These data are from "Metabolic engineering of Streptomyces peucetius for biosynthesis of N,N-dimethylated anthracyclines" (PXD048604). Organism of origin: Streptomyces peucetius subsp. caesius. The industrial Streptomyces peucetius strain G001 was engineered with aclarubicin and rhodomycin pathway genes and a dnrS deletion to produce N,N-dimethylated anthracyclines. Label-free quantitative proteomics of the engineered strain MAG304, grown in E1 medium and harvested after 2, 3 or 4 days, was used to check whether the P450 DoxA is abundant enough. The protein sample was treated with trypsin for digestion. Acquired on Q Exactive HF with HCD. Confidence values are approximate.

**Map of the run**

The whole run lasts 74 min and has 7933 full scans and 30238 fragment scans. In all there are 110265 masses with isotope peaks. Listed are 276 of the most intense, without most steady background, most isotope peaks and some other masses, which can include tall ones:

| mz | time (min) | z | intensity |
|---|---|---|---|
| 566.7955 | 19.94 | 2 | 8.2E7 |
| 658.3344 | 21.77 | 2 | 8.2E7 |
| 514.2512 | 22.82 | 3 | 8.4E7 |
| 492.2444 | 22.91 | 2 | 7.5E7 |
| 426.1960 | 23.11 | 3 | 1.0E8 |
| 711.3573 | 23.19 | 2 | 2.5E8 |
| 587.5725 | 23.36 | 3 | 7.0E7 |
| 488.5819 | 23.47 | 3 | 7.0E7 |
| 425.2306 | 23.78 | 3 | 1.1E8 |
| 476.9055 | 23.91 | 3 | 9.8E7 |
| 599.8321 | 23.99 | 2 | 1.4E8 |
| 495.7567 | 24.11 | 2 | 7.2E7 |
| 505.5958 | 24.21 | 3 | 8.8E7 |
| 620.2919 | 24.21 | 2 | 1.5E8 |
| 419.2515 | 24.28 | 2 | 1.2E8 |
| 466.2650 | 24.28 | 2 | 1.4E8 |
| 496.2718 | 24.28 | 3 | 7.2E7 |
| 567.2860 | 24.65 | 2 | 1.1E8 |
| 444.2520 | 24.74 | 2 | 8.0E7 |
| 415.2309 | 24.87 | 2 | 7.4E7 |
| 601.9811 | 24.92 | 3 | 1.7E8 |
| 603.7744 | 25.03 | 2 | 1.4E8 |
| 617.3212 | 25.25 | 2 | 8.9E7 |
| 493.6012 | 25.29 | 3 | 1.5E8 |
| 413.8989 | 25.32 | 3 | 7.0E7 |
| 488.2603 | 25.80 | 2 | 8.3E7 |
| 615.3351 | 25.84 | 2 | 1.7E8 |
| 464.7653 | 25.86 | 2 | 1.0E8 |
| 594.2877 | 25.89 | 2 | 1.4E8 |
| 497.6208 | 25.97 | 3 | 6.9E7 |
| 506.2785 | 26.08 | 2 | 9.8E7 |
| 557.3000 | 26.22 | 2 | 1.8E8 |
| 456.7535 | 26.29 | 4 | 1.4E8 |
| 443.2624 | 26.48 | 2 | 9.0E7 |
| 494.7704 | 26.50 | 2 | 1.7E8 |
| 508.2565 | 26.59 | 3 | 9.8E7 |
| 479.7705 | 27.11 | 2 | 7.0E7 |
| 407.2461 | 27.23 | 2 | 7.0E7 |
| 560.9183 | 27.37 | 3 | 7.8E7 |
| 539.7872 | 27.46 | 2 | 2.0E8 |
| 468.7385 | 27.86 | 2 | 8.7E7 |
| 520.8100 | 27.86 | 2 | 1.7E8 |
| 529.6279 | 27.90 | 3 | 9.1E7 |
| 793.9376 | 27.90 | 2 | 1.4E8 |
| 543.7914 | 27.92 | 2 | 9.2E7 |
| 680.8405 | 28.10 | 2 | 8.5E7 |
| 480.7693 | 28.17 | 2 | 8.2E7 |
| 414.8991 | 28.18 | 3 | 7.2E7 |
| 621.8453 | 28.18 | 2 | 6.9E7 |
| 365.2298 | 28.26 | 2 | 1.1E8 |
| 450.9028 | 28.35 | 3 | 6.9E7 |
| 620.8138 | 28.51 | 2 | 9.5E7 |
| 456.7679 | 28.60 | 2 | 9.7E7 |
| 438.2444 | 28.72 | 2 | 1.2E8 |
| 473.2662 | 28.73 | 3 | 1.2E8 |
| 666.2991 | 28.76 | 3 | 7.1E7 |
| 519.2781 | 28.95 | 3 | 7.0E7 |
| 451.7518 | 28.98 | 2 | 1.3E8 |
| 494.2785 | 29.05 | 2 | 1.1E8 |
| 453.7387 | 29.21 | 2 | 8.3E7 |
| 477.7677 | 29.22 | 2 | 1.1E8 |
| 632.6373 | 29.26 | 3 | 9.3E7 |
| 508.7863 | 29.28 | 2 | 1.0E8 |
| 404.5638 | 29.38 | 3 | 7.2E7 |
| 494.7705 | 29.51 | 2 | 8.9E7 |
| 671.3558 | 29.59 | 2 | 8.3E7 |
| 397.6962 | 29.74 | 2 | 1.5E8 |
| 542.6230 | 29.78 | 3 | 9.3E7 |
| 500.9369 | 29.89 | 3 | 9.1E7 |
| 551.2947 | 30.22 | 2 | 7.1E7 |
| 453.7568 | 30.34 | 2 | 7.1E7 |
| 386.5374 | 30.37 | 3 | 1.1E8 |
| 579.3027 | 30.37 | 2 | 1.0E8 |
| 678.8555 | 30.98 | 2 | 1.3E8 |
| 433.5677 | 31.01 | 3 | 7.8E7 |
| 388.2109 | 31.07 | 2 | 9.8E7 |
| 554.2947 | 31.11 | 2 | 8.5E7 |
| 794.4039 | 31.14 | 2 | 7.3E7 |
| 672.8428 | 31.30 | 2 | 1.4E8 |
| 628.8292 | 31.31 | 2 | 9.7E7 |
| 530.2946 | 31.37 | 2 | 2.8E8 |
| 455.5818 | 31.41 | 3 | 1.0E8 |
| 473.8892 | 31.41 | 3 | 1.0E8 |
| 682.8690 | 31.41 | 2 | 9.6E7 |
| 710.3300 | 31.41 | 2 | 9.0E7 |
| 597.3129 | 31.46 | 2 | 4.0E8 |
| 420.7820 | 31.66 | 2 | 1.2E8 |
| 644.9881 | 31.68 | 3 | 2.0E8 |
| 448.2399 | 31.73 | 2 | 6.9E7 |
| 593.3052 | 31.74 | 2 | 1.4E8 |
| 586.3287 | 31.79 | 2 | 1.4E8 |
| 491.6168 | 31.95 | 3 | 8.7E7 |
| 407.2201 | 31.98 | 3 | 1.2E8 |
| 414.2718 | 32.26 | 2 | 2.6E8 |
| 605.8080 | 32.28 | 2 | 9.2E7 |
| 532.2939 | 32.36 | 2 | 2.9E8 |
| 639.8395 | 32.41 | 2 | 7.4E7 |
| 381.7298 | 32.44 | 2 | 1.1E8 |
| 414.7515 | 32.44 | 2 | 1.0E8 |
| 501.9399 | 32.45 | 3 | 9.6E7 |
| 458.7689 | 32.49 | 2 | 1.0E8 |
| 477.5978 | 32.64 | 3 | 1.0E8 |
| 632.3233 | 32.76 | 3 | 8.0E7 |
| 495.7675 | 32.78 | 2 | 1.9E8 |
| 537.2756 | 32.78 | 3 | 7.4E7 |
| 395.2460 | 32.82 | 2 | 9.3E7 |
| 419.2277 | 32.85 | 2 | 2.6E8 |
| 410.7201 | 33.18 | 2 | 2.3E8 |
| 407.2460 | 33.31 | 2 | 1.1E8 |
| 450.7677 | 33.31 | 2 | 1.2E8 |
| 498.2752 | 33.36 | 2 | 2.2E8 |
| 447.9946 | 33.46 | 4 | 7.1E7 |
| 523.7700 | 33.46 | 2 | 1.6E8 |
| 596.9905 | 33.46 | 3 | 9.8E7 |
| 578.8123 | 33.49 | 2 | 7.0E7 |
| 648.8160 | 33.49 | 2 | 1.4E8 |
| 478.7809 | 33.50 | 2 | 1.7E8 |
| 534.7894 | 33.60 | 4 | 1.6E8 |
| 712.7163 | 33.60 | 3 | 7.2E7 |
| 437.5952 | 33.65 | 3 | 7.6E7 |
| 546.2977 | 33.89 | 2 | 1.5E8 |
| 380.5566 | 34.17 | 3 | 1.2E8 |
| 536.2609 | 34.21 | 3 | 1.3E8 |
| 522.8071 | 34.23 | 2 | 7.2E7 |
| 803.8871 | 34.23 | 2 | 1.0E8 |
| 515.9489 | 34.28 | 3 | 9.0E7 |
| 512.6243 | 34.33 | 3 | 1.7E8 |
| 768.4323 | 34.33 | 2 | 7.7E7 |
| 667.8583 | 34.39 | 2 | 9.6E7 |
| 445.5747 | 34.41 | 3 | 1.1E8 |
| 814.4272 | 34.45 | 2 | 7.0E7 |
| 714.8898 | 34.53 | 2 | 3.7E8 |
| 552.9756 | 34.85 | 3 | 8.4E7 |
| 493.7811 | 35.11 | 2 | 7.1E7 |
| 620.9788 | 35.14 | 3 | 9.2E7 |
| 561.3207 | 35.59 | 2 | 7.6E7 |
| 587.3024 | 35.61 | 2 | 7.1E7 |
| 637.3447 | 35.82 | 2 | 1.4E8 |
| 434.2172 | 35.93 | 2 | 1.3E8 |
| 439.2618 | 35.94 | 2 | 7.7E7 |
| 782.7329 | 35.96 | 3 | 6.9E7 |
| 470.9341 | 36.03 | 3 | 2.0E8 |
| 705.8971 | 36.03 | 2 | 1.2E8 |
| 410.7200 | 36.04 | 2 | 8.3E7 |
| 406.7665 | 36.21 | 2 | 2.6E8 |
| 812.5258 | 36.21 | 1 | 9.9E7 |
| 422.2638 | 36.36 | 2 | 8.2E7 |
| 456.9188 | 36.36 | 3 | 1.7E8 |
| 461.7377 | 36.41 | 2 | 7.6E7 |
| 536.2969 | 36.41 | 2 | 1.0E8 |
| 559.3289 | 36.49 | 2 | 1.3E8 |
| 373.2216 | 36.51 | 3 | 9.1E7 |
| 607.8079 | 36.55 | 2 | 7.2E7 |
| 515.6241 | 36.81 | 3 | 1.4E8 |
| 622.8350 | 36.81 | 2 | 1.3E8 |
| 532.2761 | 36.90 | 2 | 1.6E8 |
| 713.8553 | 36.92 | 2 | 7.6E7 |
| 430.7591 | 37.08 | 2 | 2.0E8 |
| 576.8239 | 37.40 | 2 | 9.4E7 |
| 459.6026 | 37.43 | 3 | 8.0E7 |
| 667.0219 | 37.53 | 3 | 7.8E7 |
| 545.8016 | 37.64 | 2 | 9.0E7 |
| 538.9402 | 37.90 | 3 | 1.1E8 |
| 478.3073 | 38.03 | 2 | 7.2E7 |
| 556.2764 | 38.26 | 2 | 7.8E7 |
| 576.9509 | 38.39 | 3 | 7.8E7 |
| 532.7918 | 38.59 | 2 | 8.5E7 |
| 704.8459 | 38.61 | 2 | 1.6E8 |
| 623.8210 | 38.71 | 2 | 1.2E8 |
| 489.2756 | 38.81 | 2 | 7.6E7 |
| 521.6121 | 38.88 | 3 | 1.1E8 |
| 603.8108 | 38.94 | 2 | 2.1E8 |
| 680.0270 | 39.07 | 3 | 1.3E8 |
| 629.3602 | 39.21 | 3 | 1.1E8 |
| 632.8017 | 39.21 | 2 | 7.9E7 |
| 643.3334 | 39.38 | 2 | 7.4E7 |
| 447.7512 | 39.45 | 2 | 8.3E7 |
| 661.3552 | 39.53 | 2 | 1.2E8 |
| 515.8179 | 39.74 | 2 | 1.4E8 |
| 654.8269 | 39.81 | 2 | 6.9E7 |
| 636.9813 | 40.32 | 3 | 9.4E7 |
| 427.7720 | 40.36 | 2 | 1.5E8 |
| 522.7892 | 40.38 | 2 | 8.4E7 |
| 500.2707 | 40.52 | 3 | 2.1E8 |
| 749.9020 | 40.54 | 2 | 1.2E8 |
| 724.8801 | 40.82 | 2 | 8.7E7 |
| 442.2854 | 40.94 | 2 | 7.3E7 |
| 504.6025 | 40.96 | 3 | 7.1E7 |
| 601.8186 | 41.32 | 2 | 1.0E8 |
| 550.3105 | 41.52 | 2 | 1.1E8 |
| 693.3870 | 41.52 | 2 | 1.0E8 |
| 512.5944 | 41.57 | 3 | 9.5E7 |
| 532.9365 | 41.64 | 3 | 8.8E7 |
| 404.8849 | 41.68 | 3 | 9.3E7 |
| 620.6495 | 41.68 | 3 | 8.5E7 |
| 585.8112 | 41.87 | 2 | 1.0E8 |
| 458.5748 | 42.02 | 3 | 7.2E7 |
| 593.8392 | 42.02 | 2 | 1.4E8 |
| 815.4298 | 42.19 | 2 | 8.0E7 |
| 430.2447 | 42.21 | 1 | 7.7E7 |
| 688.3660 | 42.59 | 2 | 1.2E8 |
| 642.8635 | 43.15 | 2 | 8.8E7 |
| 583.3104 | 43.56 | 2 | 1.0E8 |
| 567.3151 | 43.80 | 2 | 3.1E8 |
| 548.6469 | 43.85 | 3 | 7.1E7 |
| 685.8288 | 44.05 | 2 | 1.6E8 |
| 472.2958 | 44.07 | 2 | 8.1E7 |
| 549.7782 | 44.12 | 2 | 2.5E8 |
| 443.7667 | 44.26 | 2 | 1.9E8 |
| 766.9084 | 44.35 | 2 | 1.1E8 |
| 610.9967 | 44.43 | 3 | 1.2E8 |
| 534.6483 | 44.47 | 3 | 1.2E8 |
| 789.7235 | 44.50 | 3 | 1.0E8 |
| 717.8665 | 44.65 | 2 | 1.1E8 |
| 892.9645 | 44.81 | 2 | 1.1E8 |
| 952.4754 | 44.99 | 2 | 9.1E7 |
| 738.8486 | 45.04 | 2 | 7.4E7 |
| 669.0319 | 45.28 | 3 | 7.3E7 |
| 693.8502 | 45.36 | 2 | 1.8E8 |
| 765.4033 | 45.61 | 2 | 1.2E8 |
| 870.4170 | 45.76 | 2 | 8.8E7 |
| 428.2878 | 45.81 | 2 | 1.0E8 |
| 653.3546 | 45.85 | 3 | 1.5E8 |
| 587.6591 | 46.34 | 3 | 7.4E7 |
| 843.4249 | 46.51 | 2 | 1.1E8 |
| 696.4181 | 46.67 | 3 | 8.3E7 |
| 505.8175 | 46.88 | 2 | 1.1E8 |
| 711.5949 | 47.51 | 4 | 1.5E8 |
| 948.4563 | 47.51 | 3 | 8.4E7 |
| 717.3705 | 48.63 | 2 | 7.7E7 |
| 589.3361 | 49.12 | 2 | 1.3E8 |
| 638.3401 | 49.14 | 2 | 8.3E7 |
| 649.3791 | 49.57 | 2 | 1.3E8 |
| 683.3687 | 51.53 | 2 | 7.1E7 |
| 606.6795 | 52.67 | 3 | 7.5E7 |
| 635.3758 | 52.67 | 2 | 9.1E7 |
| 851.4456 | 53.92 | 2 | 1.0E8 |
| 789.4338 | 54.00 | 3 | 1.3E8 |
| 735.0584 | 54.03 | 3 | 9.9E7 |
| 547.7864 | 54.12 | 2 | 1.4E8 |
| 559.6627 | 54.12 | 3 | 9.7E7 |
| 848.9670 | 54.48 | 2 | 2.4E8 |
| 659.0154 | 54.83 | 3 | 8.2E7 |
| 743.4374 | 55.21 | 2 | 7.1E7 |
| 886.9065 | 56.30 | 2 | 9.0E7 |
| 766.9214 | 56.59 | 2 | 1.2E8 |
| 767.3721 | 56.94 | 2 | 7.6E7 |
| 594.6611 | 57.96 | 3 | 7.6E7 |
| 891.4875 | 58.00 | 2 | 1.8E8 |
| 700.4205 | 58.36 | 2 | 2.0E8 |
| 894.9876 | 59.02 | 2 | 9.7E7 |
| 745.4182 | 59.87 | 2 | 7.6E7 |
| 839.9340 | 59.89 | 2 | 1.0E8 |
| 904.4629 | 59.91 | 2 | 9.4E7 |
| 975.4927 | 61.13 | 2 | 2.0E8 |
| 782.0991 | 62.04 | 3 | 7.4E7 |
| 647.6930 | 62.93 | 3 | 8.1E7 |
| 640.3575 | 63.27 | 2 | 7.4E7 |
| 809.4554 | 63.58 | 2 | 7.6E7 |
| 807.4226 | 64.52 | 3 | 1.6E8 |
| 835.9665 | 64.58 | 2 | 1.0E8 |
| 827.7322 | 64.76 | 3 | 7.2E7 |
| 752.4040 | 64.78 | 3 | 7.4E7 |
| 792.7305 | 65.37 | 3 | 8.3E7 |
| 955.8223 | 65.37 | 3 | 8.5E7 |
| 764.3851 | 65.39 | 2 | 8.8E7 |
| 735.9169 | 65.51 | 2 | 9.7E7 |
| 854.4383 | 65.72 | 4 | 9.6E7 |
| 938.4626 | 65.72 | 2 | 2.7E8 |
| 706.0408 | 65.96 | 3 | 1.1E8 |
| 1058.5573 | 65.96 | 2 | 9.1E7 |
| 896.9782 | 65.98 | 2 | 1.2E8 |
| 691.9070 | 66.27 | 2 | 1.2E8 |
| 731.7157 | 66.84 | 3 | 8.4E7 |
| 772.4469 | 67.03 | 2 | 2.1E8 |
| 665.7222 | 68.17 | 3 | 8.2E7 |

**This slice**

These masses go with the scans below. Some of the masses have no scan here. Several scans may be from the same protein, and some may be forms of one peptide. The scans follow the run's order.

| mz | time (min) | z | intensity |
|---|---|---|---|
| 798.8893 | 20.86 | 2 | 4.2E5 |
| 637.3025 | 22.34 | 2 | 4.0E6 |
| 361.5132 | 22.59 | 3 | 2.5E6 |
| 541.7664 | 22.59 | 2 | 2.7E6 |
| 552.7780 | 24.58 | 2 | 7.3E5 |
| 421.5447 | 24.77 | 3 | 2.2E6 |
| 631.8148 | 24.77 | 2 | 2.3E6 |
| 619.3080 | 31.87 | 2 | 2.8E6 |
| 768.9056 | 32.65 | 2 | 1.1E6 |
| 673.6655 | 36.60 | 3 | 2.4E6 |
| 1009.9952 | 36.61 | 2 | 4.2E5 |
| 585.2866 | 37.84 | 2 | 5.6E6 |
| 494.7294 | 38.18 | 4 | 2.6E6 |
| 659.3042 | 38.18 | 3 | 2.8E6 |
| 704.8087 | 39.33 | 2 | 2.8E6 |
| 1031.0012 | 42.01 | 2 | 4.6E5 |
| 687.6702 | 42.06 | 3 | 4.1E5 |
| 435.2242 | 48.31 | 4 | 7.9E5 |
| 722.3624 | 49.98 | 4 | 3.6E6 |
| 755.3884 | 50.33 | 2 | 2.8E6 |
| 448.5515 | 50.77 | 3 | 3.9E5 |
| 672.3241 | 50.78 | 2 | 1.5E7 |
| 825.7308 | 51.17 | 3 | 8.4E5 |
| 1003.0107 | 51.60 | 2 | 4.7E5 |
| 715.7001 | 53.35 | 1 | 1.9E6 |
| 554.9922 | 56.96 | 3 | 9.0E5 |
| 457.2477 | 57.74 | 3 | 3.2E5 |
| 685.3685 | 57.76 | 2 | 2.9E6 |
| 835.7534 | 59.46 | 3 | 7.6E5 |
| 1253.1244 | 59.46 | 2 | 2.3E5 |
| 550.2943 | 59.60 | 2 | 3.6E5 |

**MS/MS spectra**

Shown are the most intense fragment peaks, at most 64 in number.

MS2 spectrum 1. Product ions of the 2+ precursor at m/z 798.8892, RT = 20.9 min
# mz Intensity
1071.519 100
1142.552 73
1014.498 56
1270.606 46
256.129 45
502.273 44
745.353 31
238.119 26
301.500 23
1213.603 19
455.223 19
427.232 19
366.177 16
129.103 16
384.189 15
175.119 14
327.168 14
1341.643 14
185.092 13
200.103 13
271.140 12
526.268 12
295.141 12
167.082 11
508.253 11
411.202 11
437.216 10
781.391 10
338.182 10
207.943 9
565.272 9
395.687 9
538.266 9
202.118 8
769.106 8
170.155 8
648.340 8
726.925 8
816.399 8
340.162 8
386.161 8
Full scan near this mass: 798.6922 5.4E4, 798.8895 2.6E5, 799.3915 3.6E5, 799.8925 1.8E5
What each peak is: y(1) = 175.119 | y(6) = 502.273 | y(9) = 745.353 | y(10) = 816.399 | y(12) = 1014.498 | y(13) = 1071.519 | y(14) = 1142.552 | y(15) = 1213.603 | y(16) = 1270.606 | y(17) = 1341.643 | b(2) = 185.092 | b(3) = 256.129 | b(4) = 327.168 | b(5) = 384.189 | b(6) = 455.223 | b(7) = 526.268 | b(10) = 781.391 | b(2)-H2O = 167.082 | b(3)-H2O = 238.119 | b(5)-H2O = 366.177 | b(6)-H2O = 437.216 | b(7)-H2O = 508.253 | b(8)-H2O = 565.272 | a(6) = 427.232 | AAG internal = 200.103 | AAGA internal = 271.140
Proposed peptide: PSAAGAAGPTAGADGAGAAR
Est. probability: 0.99

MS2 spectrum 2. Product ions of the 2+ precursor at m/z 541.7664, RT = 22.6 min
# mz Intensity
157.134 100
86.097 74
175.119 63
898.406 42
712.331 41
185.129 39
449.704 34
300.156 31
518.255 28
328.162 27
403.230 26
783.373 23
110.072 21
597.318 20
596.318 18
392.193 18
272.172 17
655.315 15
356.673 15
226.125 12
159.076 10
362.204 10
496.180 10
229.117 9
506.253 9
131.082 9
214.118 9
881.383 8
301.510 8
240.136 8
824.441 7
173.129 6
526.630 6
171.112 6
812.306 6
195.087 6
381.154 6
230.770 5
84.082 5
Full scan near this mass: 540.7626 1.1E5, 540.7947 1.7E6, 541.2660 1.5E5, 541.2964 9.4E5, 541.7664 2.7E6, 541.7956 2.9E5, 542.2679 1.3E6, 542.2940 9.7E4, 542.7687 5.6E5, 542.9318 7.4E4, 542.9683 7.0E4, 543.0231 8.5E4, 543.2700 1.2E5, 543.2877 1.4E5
What each peak is: y(1) = 175.119 | y(3) = 403.230 | y(4) = 518.255 | y(5) = 655.315 | y(5)++ = 328.162 | y(6) = 712.331 | y(6)++ = 356.673 | y(7) = 783.373 | y(7)++ = 392.193 | y(8) = 898.406 | y(8)++ = 449.704 | y(9)++ = 506.253 | b(2) = 185.129 | b(3) = 300.156 | y(8)-NH3 = 881.383 | a(2) = 157.134 | GH internal = 195.087 | LD internal = 229.117 | DAGH internal = 381.154 | L/I immonium = 86.097 | H immonium = 110.072
Proposed peptide: ALDAGHDLDR
Est. probability: 0.99

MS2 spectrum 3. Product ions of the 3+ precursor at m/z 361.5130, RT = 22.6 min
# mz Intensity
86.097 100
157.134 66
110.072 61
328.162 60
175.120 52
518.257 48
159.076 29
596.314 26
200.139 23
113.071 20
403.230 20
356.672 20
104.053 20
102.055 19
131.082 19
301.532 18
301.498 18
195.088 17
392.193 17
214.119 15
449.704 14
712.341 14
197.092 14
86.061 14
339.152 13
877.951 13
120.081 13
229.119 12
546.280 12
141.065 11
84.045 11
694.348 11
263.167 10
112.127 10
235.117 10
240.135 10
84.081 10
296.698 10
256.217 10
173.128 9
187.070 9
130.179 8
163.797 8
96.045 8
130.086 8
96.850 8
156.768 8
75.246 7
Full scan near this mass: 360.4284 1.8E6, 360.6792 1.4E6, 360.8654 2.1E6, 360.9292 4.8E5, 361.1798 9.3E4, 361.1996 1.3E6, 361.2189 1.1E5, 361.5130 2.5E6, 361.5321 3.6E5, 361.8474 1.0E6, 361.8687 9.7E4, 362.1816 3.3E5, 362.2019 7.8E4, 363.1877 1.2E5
Same neutral mass as scan 2, in a different charge state and at about the same time. Shared peaks include that scan's y(1), y(3), y(4), y(5)++, y(6), y(6)++, y(7)++ and y(8)++.
What each peak is: y(1) = 175.120 | y(3) = 403.230 | y(4) = 518.257 | y(5)++ = 328.162 | y(6) = 712.341 | y(6)++ = 356.672 | y(7)++ = 392.193 | y(8)++ = 449.704 | a(2) = 157.134 | DA-CO internal = 159.076 | DA internal = 187.070 | GH internal = 195.088 | LD internal = 229.119 | L/I immonium = 86.097 | H immonium = 110.072
Proposed peptide: ALDAGHDLDR
Est. probability: 0.99

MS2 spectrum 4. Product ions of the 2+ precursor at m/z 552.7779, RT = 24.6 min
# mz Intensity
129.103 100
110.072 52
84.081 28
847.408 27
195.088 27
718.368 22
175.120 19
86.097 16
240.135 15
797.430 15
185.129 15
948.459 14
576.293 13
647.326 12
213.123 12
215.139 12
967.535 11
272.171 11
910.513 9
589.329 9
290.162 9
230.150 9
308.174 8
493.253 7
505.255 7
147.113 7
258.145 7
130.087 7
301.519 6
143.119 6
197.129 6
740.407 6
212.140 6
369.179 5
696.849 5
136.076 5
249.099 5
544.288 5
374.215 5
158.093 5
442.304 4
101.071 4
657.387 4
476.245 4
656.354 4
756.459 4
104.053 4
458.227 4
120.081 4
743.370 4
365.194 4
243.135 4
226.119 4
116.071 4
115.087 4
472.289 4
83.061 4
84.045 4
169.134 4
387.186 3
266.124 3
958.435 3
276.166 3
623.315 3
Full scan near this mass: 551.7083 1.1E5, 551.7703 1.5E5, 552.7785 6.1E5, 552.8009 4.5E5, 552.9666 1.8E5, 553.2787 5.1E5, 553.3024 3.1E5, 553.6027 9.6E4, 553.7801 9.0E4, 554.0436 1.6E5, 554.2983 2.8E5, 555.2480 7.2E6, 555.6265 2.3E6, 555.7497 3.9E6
What each peak is: y(1) = 175.120 | y(4) = 374.215 | y(5) = 505.255 | y(6) = 576.293 | y(7) = 647.326 | y(8) = 718.368 | y(9) = 847.408 | y(10) = 948.459 | b(2) = 258.145 | b(3) = 387.186 | b(4) = 458.227 | y(1)-NH3 = 158.093 | b(2)-H2O = 240.135 | b(3)-H2O = 369.179 | a(1) = 129.103 | a(2) = 230.150 | E-H2O immonium = 84.045 | M immonium = 104.053
Proposed peptide: (+57.02)-VTEAAAMAAGR
Est. probability: 0.85

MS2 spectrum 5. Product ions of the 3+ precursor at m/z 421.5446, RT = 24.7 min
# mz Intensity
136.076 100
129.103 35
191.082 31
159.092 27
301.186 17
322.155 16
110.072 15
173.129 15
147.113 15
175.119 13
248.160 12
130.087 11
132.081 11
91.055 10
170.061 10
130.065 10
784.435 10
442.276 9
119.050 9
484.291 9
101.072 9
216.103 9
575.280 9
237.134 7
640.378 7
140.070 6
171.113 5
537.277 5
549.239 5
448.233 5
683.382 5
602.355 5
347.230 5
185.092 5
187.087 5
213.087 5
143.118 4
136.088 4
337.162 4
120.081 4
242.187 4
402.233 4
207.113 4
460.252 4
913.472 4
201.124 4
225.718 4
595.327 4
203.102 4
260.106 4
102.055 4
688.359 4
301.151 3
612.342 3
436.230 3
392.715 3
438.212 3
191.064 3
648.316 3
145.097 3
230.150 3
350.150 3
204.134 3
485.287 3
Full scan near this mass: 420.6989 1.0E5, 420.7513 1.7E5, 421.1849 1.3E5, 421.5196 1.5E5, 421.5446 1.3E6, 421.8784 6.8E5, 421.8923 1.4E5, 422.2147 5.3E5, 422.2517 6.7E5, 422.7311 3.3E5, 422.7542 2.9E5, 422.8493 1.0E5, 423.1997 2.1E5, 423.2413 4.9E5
What each peak is: y(1) = 147.113 | y(2) = 248.160 | y(3) = 347.230 | y(4) = 484.291 | y(5) = 612.342 | y(6) = 683.382 | y(7) = 784.435 | y(7)++ = 392.715 | y(8) = 913.472 | b(2) = 350.150 | y(1)-H2O = 129.103 | y(1)-NH3 = 130.087 | y(2)-H2O = 230.150 | y(5)-NH3 = 595.327 | y(8)-H2O++ = 448.233 | a(2) = 322.155 | VT-CO internal = 173.129 | VT internal = 201.124 | HV internal = 237.134 | TAQ internal = 301.151 | AQH internal = 337.162 | AQHV internal = 436.230 | TAQH internal = 438.212 | Q immonium = 101.072 | E immonium = 102.055 | H immonium = 110.072 | Y immonium = 136.076 | W immonium = 159.092
Proposed peptide: YWETAQHVTK
Est. probability: 0.98

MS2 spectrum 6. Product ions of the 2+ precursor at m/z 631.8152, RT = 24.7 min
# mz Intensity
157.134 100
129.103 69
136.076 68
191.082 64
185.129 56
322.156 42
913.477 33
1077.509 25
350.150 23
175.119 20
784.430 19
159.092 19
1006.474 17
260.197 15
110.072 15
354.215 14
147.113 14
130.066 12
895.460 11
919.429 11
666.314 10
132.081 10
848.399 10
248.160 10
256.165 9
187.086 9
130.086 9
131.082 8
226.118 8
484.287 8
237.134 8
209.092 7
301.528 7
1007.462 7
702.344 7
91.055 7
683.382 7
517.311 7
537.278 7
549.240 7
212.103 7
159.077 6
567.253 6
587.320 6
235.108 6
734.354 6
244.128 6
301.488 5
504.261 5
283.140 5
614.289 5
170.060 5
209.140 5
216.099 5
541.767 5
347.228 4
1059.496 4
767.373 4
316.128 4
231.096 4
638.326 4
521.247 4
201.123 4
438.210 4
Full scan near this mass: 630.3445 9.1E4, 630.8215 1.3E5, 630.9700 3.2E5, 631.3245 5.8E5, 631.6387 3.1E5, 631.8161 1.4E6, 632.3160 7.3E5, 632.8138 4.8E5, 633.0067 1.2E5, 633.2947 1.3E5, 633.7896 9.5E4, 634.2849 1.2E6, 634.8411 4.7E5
Same neutral mass as scan 5, at another charge and at about the same time. Shared peaks include that scan's b(2), y(1), y(2), y(3), y(4), y(6), y(7) and y(8).
What each peak is: y(1) = 147.113 | y(2) = 248.160 | y(3) = 347.228 | y(4) = 484.287 | y(6) = 683.382 | y(7) = 784.430 | y(8) = 913.477 | b(2) = 350.150 | y(1)-H2O = 129.103 | y(1)-NH3 = 130.086 | y(8)-H2O = 895.460 | y(9)-NH3++ = 541.767 | a(2) = 322.156 | TAQH internal = 438.210 | H immonium = 110.072 | Y immonium = 136.076 | W immonium = 159.092
Proposed peptide: YWETAQHVTK
Est. probability: 0.99

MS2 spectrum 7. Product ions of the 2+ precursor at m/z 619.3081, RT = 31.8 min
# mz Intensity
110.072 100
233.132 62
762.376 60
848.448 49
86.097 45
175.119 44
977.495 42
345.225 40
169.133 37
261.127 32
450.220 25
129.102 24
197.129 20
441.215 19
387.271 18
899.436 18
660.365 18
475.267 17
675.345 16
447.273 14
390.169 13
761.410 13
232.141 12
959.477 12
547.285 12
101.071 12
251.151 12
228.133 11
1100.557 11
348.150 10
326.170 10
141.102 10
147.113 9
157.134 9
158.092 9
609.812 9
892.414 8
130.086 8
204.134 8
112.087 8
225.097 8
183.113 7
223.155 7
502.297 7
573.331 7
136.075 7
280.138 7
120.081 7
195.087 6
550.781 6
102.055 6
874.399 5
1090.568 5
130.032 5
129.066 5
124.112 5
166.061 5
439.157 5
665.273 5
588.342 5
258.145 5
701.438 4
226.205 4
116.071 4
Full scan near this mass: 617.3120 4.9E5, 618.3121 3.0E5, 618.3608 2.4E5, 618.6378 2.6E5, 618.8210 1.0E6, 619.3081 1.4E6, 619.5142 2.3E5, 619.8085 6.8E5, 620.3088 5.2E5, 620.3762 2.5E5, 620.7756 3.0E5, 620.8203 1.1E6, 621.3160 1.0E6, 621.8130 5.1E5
What each peak is: y(1) = 175.119 | y(3) = 387.271 | y(4) = 502.297 | y(5) = 573.331 | y(6) = 660.365 | y(7) = 761.410 | y(8) = 848.448 | y(9) = 977.495 | y(10) = 1090.568 | b(2) = 261.127 | b(3) = 390.169 | b(6) = 665.273 | y(1)-NH3 = 158.092 | y(9)-H2O = 959.477 | b(2)-CH4SO = 197.129 | b(3)-CH4SO = 326.170 | a(2) = 233.132 | L/I immonium = 86.097 | E immonium = 102.055 | R-NH3 immonium = 112.087
Proposed peptide: M(+15.99)LESTSADVLR
Est. probability: 0.99

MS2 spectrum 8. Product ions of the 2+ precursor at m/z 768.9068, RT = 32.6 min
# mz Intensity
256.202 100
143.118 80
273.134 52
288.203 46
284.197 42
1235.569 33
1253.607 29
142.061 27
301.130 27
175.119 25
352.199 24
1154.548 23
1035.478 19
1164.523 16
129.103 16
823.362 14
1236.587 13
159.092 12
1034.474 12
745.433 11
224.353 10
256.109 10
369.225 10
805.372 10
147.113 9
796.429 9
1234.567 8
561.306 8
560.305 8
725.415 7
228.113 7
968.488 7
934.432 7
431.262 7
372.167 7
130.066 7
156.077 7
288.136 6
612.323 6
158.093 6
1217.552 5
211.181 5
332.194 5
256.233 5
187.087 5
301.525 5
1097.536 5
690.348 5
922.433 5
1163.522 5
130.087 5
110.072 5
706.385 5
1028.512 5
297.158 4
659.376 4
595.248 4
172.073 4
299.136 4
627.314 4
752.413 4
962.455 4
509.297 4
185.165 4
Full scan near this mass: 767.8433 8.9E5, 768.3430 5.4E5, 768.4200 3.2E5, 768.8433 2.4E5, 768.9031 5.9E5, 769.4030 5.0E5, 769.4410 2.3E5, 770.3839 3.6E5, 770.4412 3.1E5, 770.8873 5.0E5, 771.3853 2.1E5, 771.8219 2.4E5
What each peak is: y(1) = 147.113 | y(3) = 332.194 | y(4) = 431.262 | y(5) = 560.305 | y(6) = 659.376 | y(7) = 796.429 | y(9) = 968.488 | y(10) = 1097.536 | y(11) = 1154.548 | y(12) = 1253.607 | y(12)++ = 627.314 | b(2) = 284.197 | y(1)-H2O = 129.103 | y(1)-NH3 = 130.087 | y(12)-NH3 = 1236.587 | a(1) = 143.118 | a(2) = 256.202 | H immonium = 110.072
Proposed peptide: (+57.02)-LLVGEGDHVEVGQK
Est. probability: 0.60

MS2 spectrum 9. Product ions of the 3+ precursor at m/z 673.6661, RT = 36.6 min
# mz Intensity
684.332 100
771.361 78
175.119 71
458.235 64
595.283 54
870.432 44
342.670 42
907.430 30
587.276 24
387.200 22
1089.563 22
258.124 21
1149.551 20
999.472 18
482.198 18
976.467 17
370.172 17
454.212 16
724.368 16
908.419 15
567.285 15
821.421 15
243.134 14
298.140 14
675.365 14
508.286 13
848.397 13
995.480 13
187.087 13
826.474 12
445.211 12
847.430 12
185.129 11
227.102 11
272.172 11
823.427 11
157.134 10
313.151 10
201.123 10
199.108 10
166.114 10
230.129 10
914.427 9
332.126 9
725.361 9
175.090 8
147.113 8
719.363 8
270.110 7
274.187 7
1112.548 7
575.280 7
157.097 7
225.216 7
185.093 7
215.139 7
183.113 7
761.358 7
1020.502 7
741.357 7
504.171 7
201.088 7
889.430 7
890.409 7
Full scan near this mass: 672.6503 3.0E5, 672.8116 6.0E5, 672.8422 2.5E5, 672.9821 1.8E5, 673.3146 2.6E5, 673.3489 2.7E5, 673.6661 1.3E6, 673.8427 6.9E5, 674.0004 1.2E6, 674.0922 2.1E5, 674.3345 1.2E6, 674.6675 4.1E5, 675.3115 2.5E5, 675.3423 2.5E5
What each peak is: y(1) = 175.119 | y(3) = 387.200 | y(4) = 458.235 | y(5) = 587.276 | y(6) = 684.332 | y(6)++ = 342.670 | y(7) = 771.361 | y(8) = 870.432 | y(9) = 999.472 | y(10) = 1112.548 | b(4) = 482.198 | b(5) = 595.283 | b(5)++ = 298.140 | b(8) = 907.430 | b(8)++ = 454.212 | b(9) = 1020.502 | b(10) = 1149.551 | b(10)++ = 575.280 | y(3)-NH3 = 370.172 | b(7)-H2O = 761.358 | b(8)-NH3 = 890.409 | b(8)-H2O++ = 445.211 | b(17)-NH3++ = 914.427 | a(5) = 567.285 | PS-CO internal = 157.097 | PS internal = 185.093 | PE-CO internal = 199.108 | EA internal = 201.088 | LE-CO internal = 215.139 | PE internal = 227.102 | LE internal = 243.134 | PSQ internal = 313.151
Proposed peptide: TENHLPSQLEVSPEAPDR
Est. probability: 0.99

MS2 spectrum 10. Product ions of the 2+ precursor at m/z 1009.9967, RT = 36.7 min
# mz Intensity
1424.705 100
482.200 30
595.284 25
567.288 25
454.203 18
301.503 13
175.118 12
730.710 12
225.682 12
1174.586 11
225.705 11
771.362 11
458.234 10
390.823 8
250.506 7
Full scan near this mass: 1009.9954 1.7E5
The same neutral mass as scan 9, in a different charge state and at about the same time. Shared peaks include that scan's b(4), b(5), y(1), y(4) and y(7).
What each peak is: y(1) = 175.118 | y(4) = 458.234 | y(7) = 771.362 | y(13) = 1424.705 | b(4) = 482.200 | b(5) = 595.284 | a(4) = 454.203 | a(5) = 567.288
Proposed peptide: TENHLPSQLEVSPEAPDR
Est. probability: 0.90

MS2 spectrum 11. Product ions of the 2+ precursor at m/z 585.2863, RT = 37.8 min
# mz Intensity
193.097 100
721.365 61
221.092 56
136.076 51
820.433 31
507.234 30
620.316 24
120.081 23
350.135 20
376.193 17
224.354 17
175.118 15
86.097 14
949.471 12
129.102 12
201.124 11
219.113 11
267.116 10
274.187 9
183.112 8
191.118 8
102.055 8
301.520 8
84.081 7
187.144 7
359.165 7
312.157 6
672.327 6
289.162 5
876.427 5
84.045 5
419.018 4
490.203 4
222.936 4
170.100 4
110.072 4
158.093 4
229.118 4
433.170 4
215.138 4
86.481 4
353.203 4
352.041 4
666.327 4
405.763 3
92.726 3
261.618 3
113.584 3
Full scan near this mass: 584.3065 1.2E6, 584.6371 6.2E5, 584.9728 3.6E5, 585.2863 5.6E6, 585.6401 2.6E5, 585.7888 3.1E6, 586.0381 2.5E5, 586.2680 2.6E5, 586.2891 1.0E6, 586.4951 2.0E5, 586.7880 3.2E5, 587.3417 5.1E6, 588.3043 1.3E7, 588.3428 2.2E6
What each peak is: y(1) = 175.118 | y(2) = 289.162 | y(3) = 376.193 | y(4) = 507.234 | y(5) = 620.316 | y(6) = 721.365 | y(7) = 820.433 | y(8) = 949.471 | b(2) = 221.092 | b(3) = 350.135 | y(1)-NH3 = 158.093 | y(3)-NH3 = 359.165 | y(4)-NH3 = 490.203 | a(2) = 193.097 | VT-H2O internal = 183.112 | TL-CO internal = 187.144 | VT internal = 201.124 | TL internal = 215.138 | EV internal = 229.118 | E-H2O immonium = 84.045 | L/I immonium = 86.097 | E immonium = 102.055 | Y immonium = 136.076
Proposed peptide: GYEVTLMSNR
Est. probability: 0.99

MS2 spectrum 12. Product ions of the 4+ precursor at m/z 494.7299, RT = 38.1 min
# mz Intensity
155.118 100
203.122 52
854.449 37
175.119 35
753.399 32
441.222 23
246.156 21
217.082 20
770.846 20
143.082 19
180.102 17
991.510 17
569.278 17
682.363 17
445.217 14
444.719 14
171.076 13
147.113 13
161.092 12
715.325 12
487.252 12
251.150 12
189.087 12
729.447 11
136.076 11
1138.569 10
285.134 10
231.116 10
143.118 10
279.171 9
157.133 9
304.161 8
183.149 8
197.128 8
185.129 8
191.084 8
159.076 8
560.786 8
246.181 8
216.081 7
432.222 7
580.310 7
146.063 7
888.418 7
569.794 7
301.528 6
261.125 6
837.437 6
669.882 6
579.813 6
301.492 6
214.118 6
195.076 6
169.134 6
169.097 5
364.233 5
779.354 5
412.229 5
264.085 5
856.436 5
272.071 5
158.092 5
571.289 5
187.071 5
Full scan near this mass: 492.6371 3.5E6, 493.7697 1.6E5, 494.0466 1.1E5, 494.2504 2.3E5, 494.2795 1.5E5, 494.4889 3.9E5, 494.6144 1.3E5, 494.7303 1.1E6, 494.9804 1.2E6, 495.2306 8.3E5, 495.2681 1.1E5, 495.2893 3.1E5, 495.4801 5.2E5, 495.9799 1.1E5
What each peak is: y(1) = 175.119 | y(2) = 304.161 | y(3) = 441.222 | y(4) = 569.278 | y(5) = 682.363 | y(6) = 753.399 | y(7) = 854.449 | y(8) = 991.510 | y(9) = 1138.569 | y(9)++ = 569.794 | y(11)++ = 715.325 | y(12)++ = 779.354 | b(2) = 231.116 | y(1)-NH3 = 158.092 | y(8)-H2O++ = 487.252 | y(9)-H2O++ = 560.786 | y(12)-NH3++ = 770.846 | a(2) = 203.122 | AL-CO internal = 157.133 | ST-CO internal = 161.092 | ST-H2O internal = 171.076 | AL internal = 185.129 | ST internal = 189.087 | FH internal = 285.134
Proposed peptide: VMSTQC(+57.02)MFHTALQHER
Est. probability: 0.99

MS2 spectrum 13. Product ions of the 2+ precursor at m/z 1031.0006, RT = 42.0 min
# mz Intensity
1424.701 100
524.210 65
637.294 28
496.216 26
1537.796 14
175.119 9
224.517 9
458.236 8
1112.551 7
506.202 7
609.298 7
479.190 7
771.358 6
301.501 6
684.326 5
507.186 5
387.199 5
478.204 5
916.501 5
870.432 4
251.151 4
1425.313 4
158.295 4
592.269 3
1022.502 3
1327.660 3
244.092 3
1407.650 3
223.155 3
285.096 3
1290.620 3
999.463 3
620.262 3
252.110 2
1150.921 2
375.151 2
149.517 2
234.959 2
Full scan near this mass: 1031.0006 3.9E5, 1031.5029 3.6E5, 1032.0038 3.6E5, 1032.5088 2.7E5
Against scan 10, the neutral mass is about 42.01 Da heavier. The peaks in common include that scan's y(1), y(4), y(7) and y(13). Moved by the same mass: that scan's b(4) to 524.210, b(5) to 637.294.
What each peak is: y(1) = 175.119 | y(3) = 387.199 | y(4) = 458.236 | y(6) = 684.326 | y(7) = 771.358 | y(8) = 870.432 | y(9) = 999.463 | y(10) = 1112.551 | y(12) = 1327.660 | y(13) = 1424.701 | y(14) = 1537.796 | b(4) = 524.210 | b(5) = 637.294 | b(11) = 1290.620 | y(13)-NH3 = 1407.650 | b(4)-H2O = 506.202 | b(4)-NH3 = 507.186 | b(5)-NH3 = 620.262 | a(4) = 496.216 | a(5) = 609.298 | prec-NH3++ = 1022.502 | HL-CO internal = 223.155 | EN internal = 244.092 | HL internal = 251.151 | NH internal = 252.110
Proposed peptide: (+42.01)-TENHLPSQLEVSPEAPDR
Est. probability: 0.99

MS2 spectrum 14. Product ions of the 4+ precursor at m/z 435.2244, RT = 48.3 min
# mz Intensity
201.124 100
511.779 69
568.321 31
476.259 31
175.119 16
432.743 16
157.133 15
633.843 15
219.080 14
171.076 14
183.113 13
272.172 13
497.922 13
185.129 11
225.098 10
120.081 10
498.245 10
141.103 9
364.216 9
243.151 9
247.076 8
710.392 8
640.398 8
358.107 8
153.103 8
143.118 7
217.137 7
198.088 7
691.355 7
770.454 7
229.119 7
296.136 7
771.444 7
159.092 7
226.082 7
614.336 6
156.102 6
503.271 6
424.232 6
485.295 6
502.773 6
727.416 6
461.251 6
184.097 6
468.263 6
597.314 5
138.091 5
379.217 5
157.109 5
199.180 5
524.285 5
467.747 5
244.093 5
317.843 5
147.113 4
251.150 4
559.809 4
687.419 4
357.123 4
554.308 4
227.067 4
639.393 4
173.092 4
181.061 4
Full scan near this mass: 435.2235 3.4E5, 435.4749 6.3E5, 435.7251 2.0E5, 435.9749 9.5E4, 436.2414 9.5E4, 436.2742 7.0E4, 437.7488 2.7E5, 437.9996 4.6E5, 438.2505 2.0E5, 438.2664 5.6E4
What each peak is: y(1) = 175.119 | y(2) = 272.172 | y(4) = 485.295 | y(4)++ = 243.151 | y(5) = 614.336 | y(6) = 727.416 | y(6)++ = 364.216 | y(7)++ = 432.743 | y(8)++ = 476.259 | y(8)+++ = 317.843 | y(9)++ = 511.779 | y(10)++ = 568.321 | y(10)+++ = 379.217 | y(11)++ = 633.843 | y(12)++ = 691.355 | b(2) = 229.119 | y(1)-H2O = 157.109 | y(5)-NH3 = 597.314 | y(6)-NH3 = 710.392 | y(7)-NH3++ = 424.232 | y(8)-NH3++ = 467.747 | y(9)-H2O++ = 502.773 | y(9)-NH3++ = 503.271 | y(10)-NH3++ = 559.809 | a(2) = 201.124 | LA-CO internal = 157.133 | LA internal = 185.129 | DM-CO internal = 219.080 | SH internal = 225.098 | QD internal = 244.093 | DM internal = 247.076 | HL internal = 251.150 | ASH internal = 296.136
Proposed peptide: DLQDMLASHLEGRPR
Est. probability: 0.99

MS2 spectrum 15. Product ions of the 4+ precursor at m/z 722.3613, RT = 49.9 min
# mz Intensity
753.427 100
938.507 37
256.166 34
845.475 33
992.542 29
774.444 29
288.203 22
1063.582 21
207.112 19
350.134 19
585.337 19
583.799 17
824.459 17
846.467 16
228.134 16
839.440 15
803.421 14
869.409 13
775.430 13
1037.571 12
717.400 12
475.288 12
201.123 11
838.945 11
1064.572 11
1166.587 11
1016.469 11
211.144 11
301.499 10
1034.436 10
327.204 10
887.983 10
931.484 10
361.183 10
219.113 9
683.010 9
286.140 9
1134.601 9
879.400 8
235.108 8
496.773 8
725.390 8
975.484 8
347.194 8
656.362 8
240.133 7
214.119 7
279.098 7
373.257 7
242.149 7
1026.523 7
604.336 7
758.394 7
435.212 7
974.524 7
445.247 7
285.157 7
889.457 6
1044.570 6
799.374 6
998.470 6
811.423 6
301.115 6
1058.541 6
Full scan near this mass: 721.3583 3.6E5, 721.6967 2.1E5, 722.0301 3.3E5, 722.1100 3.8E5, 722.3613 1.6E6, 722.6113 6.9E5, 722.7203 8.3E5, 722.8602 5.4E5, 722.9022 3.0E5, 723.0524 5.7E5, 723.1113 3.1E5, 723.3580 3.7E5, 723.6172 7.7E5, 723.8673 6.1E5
What each peak is: y(3) = 347.194 | y(4) = 475.288 | y(5) = 604.336 | y(7) = 774.444 | y(8) = 845.475 | y(9) = 992.542 | y(9)++ = 496.773 | y(10) = 1063.582 | y(11) = 1134.601 | y(23)+++ = 799.374 | b(3) = 256.166 | b(4) = 327.204 | y(9)-H2O = 974.524 | IGG internal = 228.134 | AGL internal = 242.149 | DIG internal = 286.140 | GDQ internal = 301.115 | AYD internal = 350.134
Proposed peptide: AAIAYDIGGRGDQSFNDAAFAGLEKAEK selected as M+1
Est. probability: 0.90

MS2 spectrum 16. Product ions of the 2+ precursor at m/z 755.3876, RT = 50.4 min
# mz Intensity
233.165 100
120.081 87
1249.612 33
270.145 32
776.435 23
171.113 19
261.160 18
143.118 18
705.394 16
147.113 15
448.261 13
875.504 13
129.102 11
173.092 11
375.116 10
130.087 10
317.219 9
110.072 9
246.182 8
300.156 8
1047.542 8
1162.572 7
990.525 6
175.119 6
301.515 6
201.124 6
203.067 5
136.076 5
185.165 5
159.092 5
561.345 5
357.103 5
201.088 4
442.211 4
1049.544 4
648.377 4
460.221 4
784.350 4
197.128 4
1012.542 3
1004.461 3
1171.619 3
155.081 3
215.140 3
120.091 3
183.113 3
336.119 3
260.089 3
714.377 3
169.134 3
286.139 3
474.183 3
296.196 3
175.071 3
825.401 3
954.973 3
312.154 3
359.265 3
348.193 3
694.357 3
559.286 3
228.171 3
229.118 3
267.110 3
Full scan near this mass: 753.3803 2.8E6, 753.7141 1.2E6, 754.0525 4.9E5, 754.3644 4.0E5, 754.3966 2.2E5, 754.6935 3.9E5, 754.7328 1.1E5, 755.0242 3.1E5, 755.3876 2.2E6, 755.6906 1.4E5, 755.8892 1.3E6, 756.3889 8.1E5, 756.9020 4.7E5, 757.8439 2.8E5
What each peak is: y(1) = 147.113 | y(2) = 246.182 | y(3) = 317.219 | y(4) = 448.261 | y(5) = 561.345 | y(6) = 648.377 | y(7) = 705.394 | y(8) = 776.435 | y(9) = 875.504 | y(10) = 990.525 | y(11) = 1047.542 | y(12) = 1162.572 | y(13) = 1249.612 | b(2) = 261.160 | b(3) = 348.193 | y(1)-H2O = 129.102 | y(1)-NH3 = 130.087 | y(2)-H2O = 228.171 | a(2) = 233.165 | VA-CO internal = 143.118 | VA internal = 171.113 | SD-CO internal = 175.071 | IS-H2O internal = 183.113 | IS internal = 201.124 | SD internal = 203.067 | SDG internal = 260.089 | DVA internal = 286.139 | SDGD internal = 375.116 | F immonium = 120.081
Proposed peptide: FISDGDVAGSIMAVK
Est. probability: 0.99

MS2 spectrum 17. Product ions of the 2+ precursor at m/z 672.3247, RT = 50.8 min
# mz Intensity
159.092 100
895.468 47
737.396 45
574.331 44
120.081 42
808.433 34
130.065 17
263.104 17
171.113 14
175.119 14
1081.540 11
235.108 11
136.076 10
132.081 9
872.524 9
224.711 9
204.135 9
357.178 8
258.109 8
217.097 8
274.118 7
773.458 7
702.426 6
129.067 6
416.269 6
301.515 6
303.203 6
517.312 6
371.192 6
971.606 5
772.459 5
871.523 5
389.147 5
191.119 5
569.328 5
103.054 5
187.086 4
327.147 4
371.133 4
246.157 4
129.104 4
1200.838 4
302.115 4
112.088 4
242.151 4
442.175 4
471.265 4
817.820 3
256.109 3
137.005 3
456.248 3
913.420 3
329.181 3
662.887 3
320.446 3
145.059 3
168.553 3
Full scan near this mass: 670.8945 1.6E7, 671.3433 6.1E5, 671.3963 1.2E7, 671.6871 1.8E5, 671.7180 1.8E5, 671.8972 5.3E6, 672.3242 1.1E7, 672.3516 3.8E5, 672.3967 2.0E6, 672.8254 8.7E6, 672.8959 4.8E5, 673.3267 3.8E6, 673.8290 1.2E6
What each peak is: y(1) = 175.119 | y(2) = 246.157 | y(5) = 517.312 | y(6) = 574.331 | y(7) = 737.396 | y(8) = 808.433 | y(9) = 895.468 | y(10) = 1081.540 | b(2) = 263.104 | a(2) = 235.108 | WS-H2O internal = 256.109 | WS internal = 274.118 | DW internal = 302.115 | GTGL internal = 329.181 | DWS-H2O internal = 371.133 | DWS internal = 389.147 | R-NH3 immonium = 112.088 | F immonium = 120.081 | Y immonium = 136.076 | W immonium = 159.092
Proposed peptide: FDWSAYGTGLAR
Est. probability: 0.99
Likely interfering peptide: IGAEVVAGDILVGK, 2+, precursor 670.89. Ions: b(2) = 171.113 | y(2) = 204.135 | b(3) = 242.151 | y(3) = 303.203 | b(4) = 371.192 | b(6) = 569.328 | y(8) = 772.459 | y(9) = 871.523

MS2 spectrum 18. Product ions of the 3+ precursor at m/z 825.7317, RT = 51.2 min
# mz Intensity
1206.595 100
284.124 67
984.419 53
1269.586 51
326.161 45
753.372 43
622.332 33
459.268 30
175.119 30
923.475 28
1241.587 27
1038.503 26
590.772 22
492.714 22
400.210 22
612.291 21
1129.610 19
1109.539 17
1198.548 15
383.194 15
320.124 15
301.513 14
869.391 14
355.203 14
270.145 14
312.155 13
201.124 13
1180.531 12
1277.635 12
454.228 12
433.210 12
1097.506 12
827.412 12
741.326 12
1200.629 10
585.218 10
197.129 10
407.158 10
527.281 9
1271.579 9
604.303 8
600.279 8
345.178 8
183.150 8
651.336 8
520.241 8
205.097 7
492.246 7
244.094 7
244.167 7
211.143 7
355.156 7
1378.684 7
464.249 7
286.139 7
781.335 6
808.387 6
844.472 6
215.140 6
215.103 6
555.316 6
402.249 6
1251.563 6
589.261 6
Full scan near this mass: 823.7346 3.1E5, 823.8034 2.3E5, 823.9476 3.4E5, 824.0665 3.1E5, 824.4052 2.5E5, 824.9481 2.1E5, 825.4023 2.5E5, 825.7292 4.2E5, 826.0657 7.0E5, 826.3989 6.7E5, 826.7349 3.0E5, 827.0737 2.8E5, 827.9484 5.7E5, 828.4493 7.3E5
What each peak is: y(1) = 175.119 | y(4) = 402.249 | y(5) = 459.268 | y(6) = 622.332 | y(7) = 753.372 | y(9) = 923.475 | y(10) = 1038.503 | y(11) = 1109.539 | y(12) = 1206.595 | y(13) = 1277.635 | y(14) = 1378.684 | b(2) = 400.210 | b(4) = 612.291 | b(5) = 741.326 | b(6) = 869.391 | b(7) = 984.419 | b(7)++ = 492.714 | b(8) = 1097.506 | b(9) = 1198.548 | b(10) = 1269.586 | b(9)-H2O = 1180.531 | b(9)-H2O++ = 590.772 | a(10) = 1241.587 | LT-H2O internal = 197.129 | DV internal = 215.103 | LT internal = 215.140 | QD internal = 244.094 | TAP internal = 270.145 | PAD internal = 284.124 | ADV internal = 286.139 | PADV internal = 383.194 | PADVA internal = 454.228 | PDEQD internal = 585.218
Proposed peptide: (+57.02)-WRPDEQDLTAPADVAMYGGVAR
Est. probability: 0.70

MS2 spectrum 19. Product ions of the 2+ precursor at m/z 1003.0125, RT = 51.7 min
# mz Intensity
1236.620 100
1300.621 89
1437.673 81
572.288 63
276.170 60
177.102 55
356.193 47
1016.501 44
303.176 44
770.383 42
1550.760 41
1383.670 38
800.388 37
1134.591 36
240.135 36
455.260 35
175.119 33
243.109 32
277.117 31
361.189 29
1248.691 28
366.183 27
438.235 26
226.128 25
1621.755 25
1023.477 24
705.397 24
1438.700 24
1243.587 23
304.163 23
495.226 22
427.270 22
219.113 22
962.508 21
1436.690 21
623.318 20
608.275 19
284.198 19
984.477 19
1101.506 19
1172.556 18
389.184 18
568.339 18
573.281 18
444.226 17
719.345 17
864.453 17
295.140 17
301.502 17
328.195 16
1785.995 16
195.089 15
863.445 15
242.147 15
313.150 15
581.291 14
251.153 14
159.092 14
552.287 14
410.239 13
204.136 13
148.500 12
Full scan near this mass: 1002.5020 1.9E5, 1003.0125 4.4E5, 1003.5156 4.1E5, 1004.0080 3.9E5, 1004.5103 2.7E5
What each peak is: y(1) = 175.119 | y(4) = 572.288 | y(6) = 800.388 | y(9) = 1101.506 | y(10) = 1172.556 | y(11) = 1243.587 | y(12) = 1300.621 | y(13) = 1437.673 | y(13)++ = 719.345 | y(14) = 1550.760 | b(3) = 243.109 | b(4) = 356.193 | b(5) = 455.260 | b(6) = 568.339 | b(7) = 705.397 | b(5)-NH3 = 438.235 | b(17)-H2O++ = 863.445 | a(4) = 328.195 | AAV internal = 242.147
Proposed peptide: GGQLVIHGAAVSDLDYFSR
Est. probability: 0.99

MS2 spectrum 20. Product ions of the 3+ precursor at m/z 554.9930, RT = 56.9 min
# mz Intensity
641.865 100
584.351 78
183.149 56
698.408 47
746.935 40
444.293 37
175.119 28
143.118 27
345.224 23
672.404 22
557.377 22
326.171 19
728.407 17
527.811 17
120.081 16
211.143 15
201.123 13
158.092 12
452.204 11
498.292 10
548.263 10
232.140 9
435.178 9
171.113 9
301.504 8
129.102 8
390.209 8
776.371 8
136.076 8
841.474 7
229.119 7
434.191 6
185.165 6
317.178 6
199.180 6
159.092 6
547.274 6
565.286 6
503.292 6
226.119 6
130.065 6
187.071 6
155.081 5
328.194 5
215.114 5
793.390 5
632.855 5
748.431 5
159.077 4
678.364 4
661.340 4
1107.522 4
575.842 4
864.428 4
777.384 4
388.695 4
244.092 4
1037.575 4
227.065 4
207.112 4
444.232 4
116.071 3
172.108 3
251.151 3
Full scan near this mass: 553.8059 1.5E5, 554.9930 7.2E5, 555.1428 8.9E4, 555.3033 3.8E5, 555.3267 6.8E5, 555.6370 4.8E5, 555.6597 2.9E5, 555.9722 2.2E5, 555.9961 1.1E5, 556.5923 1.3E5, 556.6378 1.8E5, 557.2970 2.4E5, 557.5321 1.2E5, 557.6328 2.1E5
What each peak is: y(1) = 175.119 | y(4) = 390.209 | y(5) = 503.292 | y(7) = 728.407 | y(10)++ = 527.811 | y(11)++ = 584.351 | y(12)++ = 641.865 | y(13)++ = 698.408 | y(14)++ = 746.935 | y(14)+++ = 498.292 | b(2) = 171.113 | y(1)-NH3 = 158.092 | y(10)-NH3 = 1037.575 | y(11)-NH3++ = 575.842 | y(12)-H2O++ = 632.855 | a(2) = 143.118 | LP-CO internal = 183.149 | LS internal = 201.123 | LP internal = 211.143 | PQ internal = 226.119 | LD internal = 229.119 | PLD internal = 326.171
Proposed peptide: GLPLDLGRLPQLSGAR
Est. probability: 0.98
Likely interfering peptide: QWHIIDAQDIVLGR, 3+, precursor 555.30. Ions: y(2) = 232.140 | y(3) = 345.224 | y(4) = 444.293 | b(3) = 452.204 | y(5) = 557.377 | b(4) = 565.286 | y(6) = 672.404 | b(9) = 1107.522

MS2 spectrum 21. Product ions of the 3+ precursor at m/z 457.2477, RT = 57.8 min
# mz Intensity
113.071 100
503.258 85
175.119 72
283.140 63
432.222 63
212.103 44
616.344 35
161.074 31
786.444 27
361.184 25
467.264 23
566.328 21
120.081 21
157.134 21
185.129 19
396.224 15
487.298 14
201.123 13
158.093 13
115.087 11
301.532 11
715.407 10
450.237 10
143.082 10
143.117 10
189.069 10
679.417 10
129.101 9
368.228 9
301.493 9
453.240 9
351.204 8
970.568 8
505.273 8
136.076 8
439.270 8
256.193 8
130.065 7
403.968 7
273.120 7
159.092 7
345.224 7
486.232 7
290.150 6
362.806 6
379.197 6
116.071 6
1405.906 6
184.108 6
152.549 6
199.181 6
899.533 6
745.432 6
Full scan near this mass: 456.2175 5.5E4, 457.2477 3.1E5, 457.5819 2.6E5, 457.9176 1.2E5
What each peak is: y(1) = 175.119 | y(2) = 290.150 | y(3) = 361.184 | y(4) = 432.222 | y(5) = 503.258 | y(6) = 616.344 | y(7) = 715.407 | y(8) = 786.444 | y(9) = 899.533 | y(10) = 970.568 | b(2) = 189.069 | y(1)-NH3 = 158.093 | y(2)-NH3 = 273.120 | y(5)-NH3 = 486.232 | a(2) = 161.074 | AA-CO internal = 115.087 | AA internal = 143.082 | AI-CO internal = 157.134 | PN-CO internal = 184.108 | AI internal = 185.129 | PN internal = 212.103 | PNA internal = 283.140 | PNAI internal = 396.224 | PNAIA internal = 467.264 | PNAIAV internal = 566.328
Proposed peptide: GMPNAIAVLAAADR
Est. probability: 0.99

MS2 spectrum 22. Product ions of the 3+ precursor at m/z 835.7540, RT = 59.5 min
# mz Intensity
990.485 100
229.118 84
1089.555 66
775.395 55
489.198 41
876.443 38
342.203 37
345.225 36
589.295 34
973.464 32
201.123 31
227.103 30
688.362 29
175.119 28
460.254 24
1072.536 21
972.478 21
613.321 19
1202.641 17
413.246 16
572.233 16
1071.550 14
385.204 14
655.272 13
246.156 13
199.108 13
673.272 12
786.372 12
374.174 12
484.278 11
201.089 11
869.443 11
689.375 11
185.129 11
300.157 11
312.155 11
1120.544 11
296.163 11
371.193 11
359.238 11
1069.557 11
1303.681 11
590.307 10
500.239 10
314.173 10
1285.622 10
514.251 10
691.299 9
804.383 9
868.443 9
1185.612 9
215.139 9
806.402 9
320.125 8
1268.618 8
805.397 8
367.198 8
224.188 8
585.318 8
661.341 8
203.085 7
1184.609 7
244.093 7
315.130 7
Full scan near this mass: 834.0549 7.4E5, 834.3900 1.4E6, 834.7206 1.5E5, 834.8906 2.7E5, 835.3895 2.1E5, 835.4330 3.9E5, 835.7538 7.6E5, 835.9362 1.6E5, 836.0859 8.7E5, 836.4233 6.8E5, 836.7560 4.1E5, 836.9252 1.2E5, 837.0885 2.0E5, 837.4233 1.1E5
What each peak is: y(1) = 175.119 | y(2) = 246.156 | y(3) = 345.225 | y(4) = 460.254 | y(5) = 589.295 | y(6) = 688.362 | y(7) = 775.395 | y(8) = 876.443 | y(9) = 990.485 | y(10) = 1089.555 | y(11) = 1202.641 | y(12) = 1303.681 | b(2) = 229.118 | b(3) = 342.203 | b(5) = 484.278 | b(6) = 613.321 | y(9)-H2O = 972.478 | y(9)-NH3 = 973.464 | y(10)-H2O = 1071.550 | y(10)-NH3 = 1072.536 | y(11)-NH3 = 1185.612 | a(2) = 201.123 | LA internal = 185.129 | EP-CO internal = 199.108 | AE internal = 201.089 | TL internal = 215.139 | EP internal = 227.103 | ELA-H2O internal = 296.163 | ELA internal = 314.173 | PEF internal = 374.174 | PEFD internal = 489.198
Proposed peptide: VELAAEPEFDTTLVNTSVEDVAR
Est. probability: 0.99

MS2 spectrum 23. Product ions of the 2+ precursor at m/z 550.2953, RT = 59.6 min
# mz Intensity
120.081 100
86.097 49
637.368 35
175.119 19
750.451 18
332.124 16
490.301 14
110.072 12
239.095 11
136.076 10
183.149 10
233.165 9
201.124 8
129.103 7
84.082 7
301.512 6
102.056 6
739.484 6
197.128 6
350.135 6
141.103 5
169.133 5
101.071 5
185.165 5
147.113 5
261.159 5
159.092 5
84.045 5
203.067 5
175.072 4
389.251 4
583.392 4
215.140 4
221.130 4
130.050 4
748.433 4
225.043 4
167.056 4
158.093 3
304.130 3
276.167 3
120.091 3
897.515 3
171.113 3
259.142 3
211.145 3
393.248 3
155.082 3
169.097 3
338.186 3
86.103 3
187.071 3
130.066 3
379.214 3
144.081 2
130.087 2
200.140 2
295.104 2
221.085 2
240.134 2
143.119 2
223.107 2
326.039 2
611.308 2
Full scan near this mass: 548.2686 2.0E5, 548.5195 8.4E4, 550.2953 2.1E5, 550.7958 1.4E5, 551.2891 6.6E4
What each peak is: y(1) = 175.119 | y(2) = 276.167 | y(3) = 389.251 | y(4) = 490.301 | y(5) = 637.368 | y(6) = 750.451 | y(7) = 897.515 | b(2) = 203.067 | b(3) = 350.135 | y(1)-NH3 = 158.093 | y(2)-NH3 = 259.142 | b(3)-H2O = 332.124 | a(2) = 175.072 | TL-H2O internal = 197.128 | TL internal = 215.140 | FL-CO internal = 233.165 | FL internal = 261.159 | L/I immonium = 86.097 | F immonium = 120.081
Proposed peptide: DSFLFTLTR
Est. probability: 0.99

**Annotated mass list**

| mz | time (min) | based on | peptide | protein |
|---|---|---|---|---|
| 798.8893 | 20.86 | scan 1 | PSAAGAAGPTAGADGAGAAR | - |
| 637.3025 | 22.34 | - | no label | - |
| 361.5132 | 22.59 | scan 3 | ALDAGHDLDR | glpX |
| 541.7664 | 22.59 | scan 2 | ALDAGHDLDR | glpX |
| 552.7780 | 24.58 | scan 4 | (+57.02)-VTEAAAMAAGR | glpX |
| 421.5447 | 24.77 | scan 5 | YWETAQHVTK | FAD-binding oxidoreductase (A0ABY6IBH9) |
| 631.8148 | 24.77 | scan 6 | YWETAQHVTK | FAD-binding oxidoreductase (A0ABY6IBH9) |
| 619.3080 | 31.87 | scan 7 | M(+15.99)LESTSADVLR | - |
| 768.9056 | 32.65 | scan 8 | (+57.02)-LLVGEGDHVEVGQK (uncertain) | - |
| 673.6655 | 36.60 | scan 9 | TENHLPSQLEVSPEAPDR | glpX |
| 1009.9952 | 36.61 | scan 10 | TENHLPSQLEVSPEAPDR | glpX |
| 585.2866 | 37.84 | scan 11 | GYEVTLMSNR | FAD-binding oxidoreductase (A0ABY6IBH9) |
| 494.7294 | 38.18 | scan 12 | VMSTQC(+57.02)MFHTALQHER | FAD-binding oxidoreductase (A0ABY6IBH9) |
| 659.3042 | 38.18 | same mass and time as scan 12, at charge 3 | VMSTQC(+57.02)MFHTALQHER | FAD-binding oxidoreductase (A0ABY6IBH9) |
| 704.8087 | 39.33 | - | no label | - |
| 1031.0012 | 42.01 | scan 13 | (+42.01)-TENHLPSQLEVSPEAPDR | glpX |
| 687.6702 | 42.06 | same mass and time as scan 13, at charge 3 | (+42.01)-TENHLPSQLEVSPEAPDR | glpX |
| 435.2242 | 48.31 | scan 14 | DLQDMLASHLEGRPR | - |
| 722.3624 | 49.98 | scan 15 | AAIAYDIGGRGDQSFNDAAFAGLEKAEK selected as M+1 | - |
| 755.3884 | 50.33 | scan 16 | FISDGDVAGSIMAVK | glpX |
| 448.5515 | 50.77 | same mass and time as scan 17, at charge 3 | FDWSAYGTGLAR | - |
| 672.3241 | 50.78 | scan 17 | FDWSAYGTGLAR | - |
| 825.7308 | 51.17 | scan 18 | (+57.02)-WRPDEQDLTAPADVAMYGGVAR (uncertain) | - |
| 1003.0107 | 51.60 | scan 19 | GGQLVIHGAAVSDLDYFSR | FAD-binding oxidoreductase (A0ABY6IBH9) |
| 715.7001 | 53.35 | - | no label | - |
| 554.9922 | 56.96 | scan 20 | GLPLDLGRLPQLSGAR | - |
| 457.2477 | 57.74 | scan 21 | GMPNAIAVLAAADR | glpX |
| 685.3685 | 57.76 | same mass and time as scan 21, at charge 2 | GMPNAIAVLAAADR | glpX |
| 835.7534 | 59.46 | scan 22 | VELAAEPEFDTTLVNTSVEDVAR | - |
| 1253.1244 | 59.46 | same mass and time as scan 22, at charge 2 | VELAAEPEFDTTLVNTSVEDVAR | - |
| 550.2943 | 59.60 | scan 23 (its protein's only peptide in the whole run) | DSFLFTLTR | SpoIIE family protein phosphatase (A0ABY6IJH1) (rests on one peptide) |

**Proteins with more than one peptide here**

- Scans 2, 3, 4, 9, 10, 13, 16 and 21: 5 peptides of Fructose-1,6-bisphosphatase (glpX, A0ABY6IAY5). These scans cover residues 2-19, 28-38, 112-125, 200-214 and 260-269 of its 343 residues.
- Scans 5, 6, 11, 12 and 19: 4 peptides of FAD-binding oxidoreductase (OGH68_24785, A0ABY6IBH9). These scans cover residues 24-33, 43-58, 118-136 and 342-351 of its 411 residues.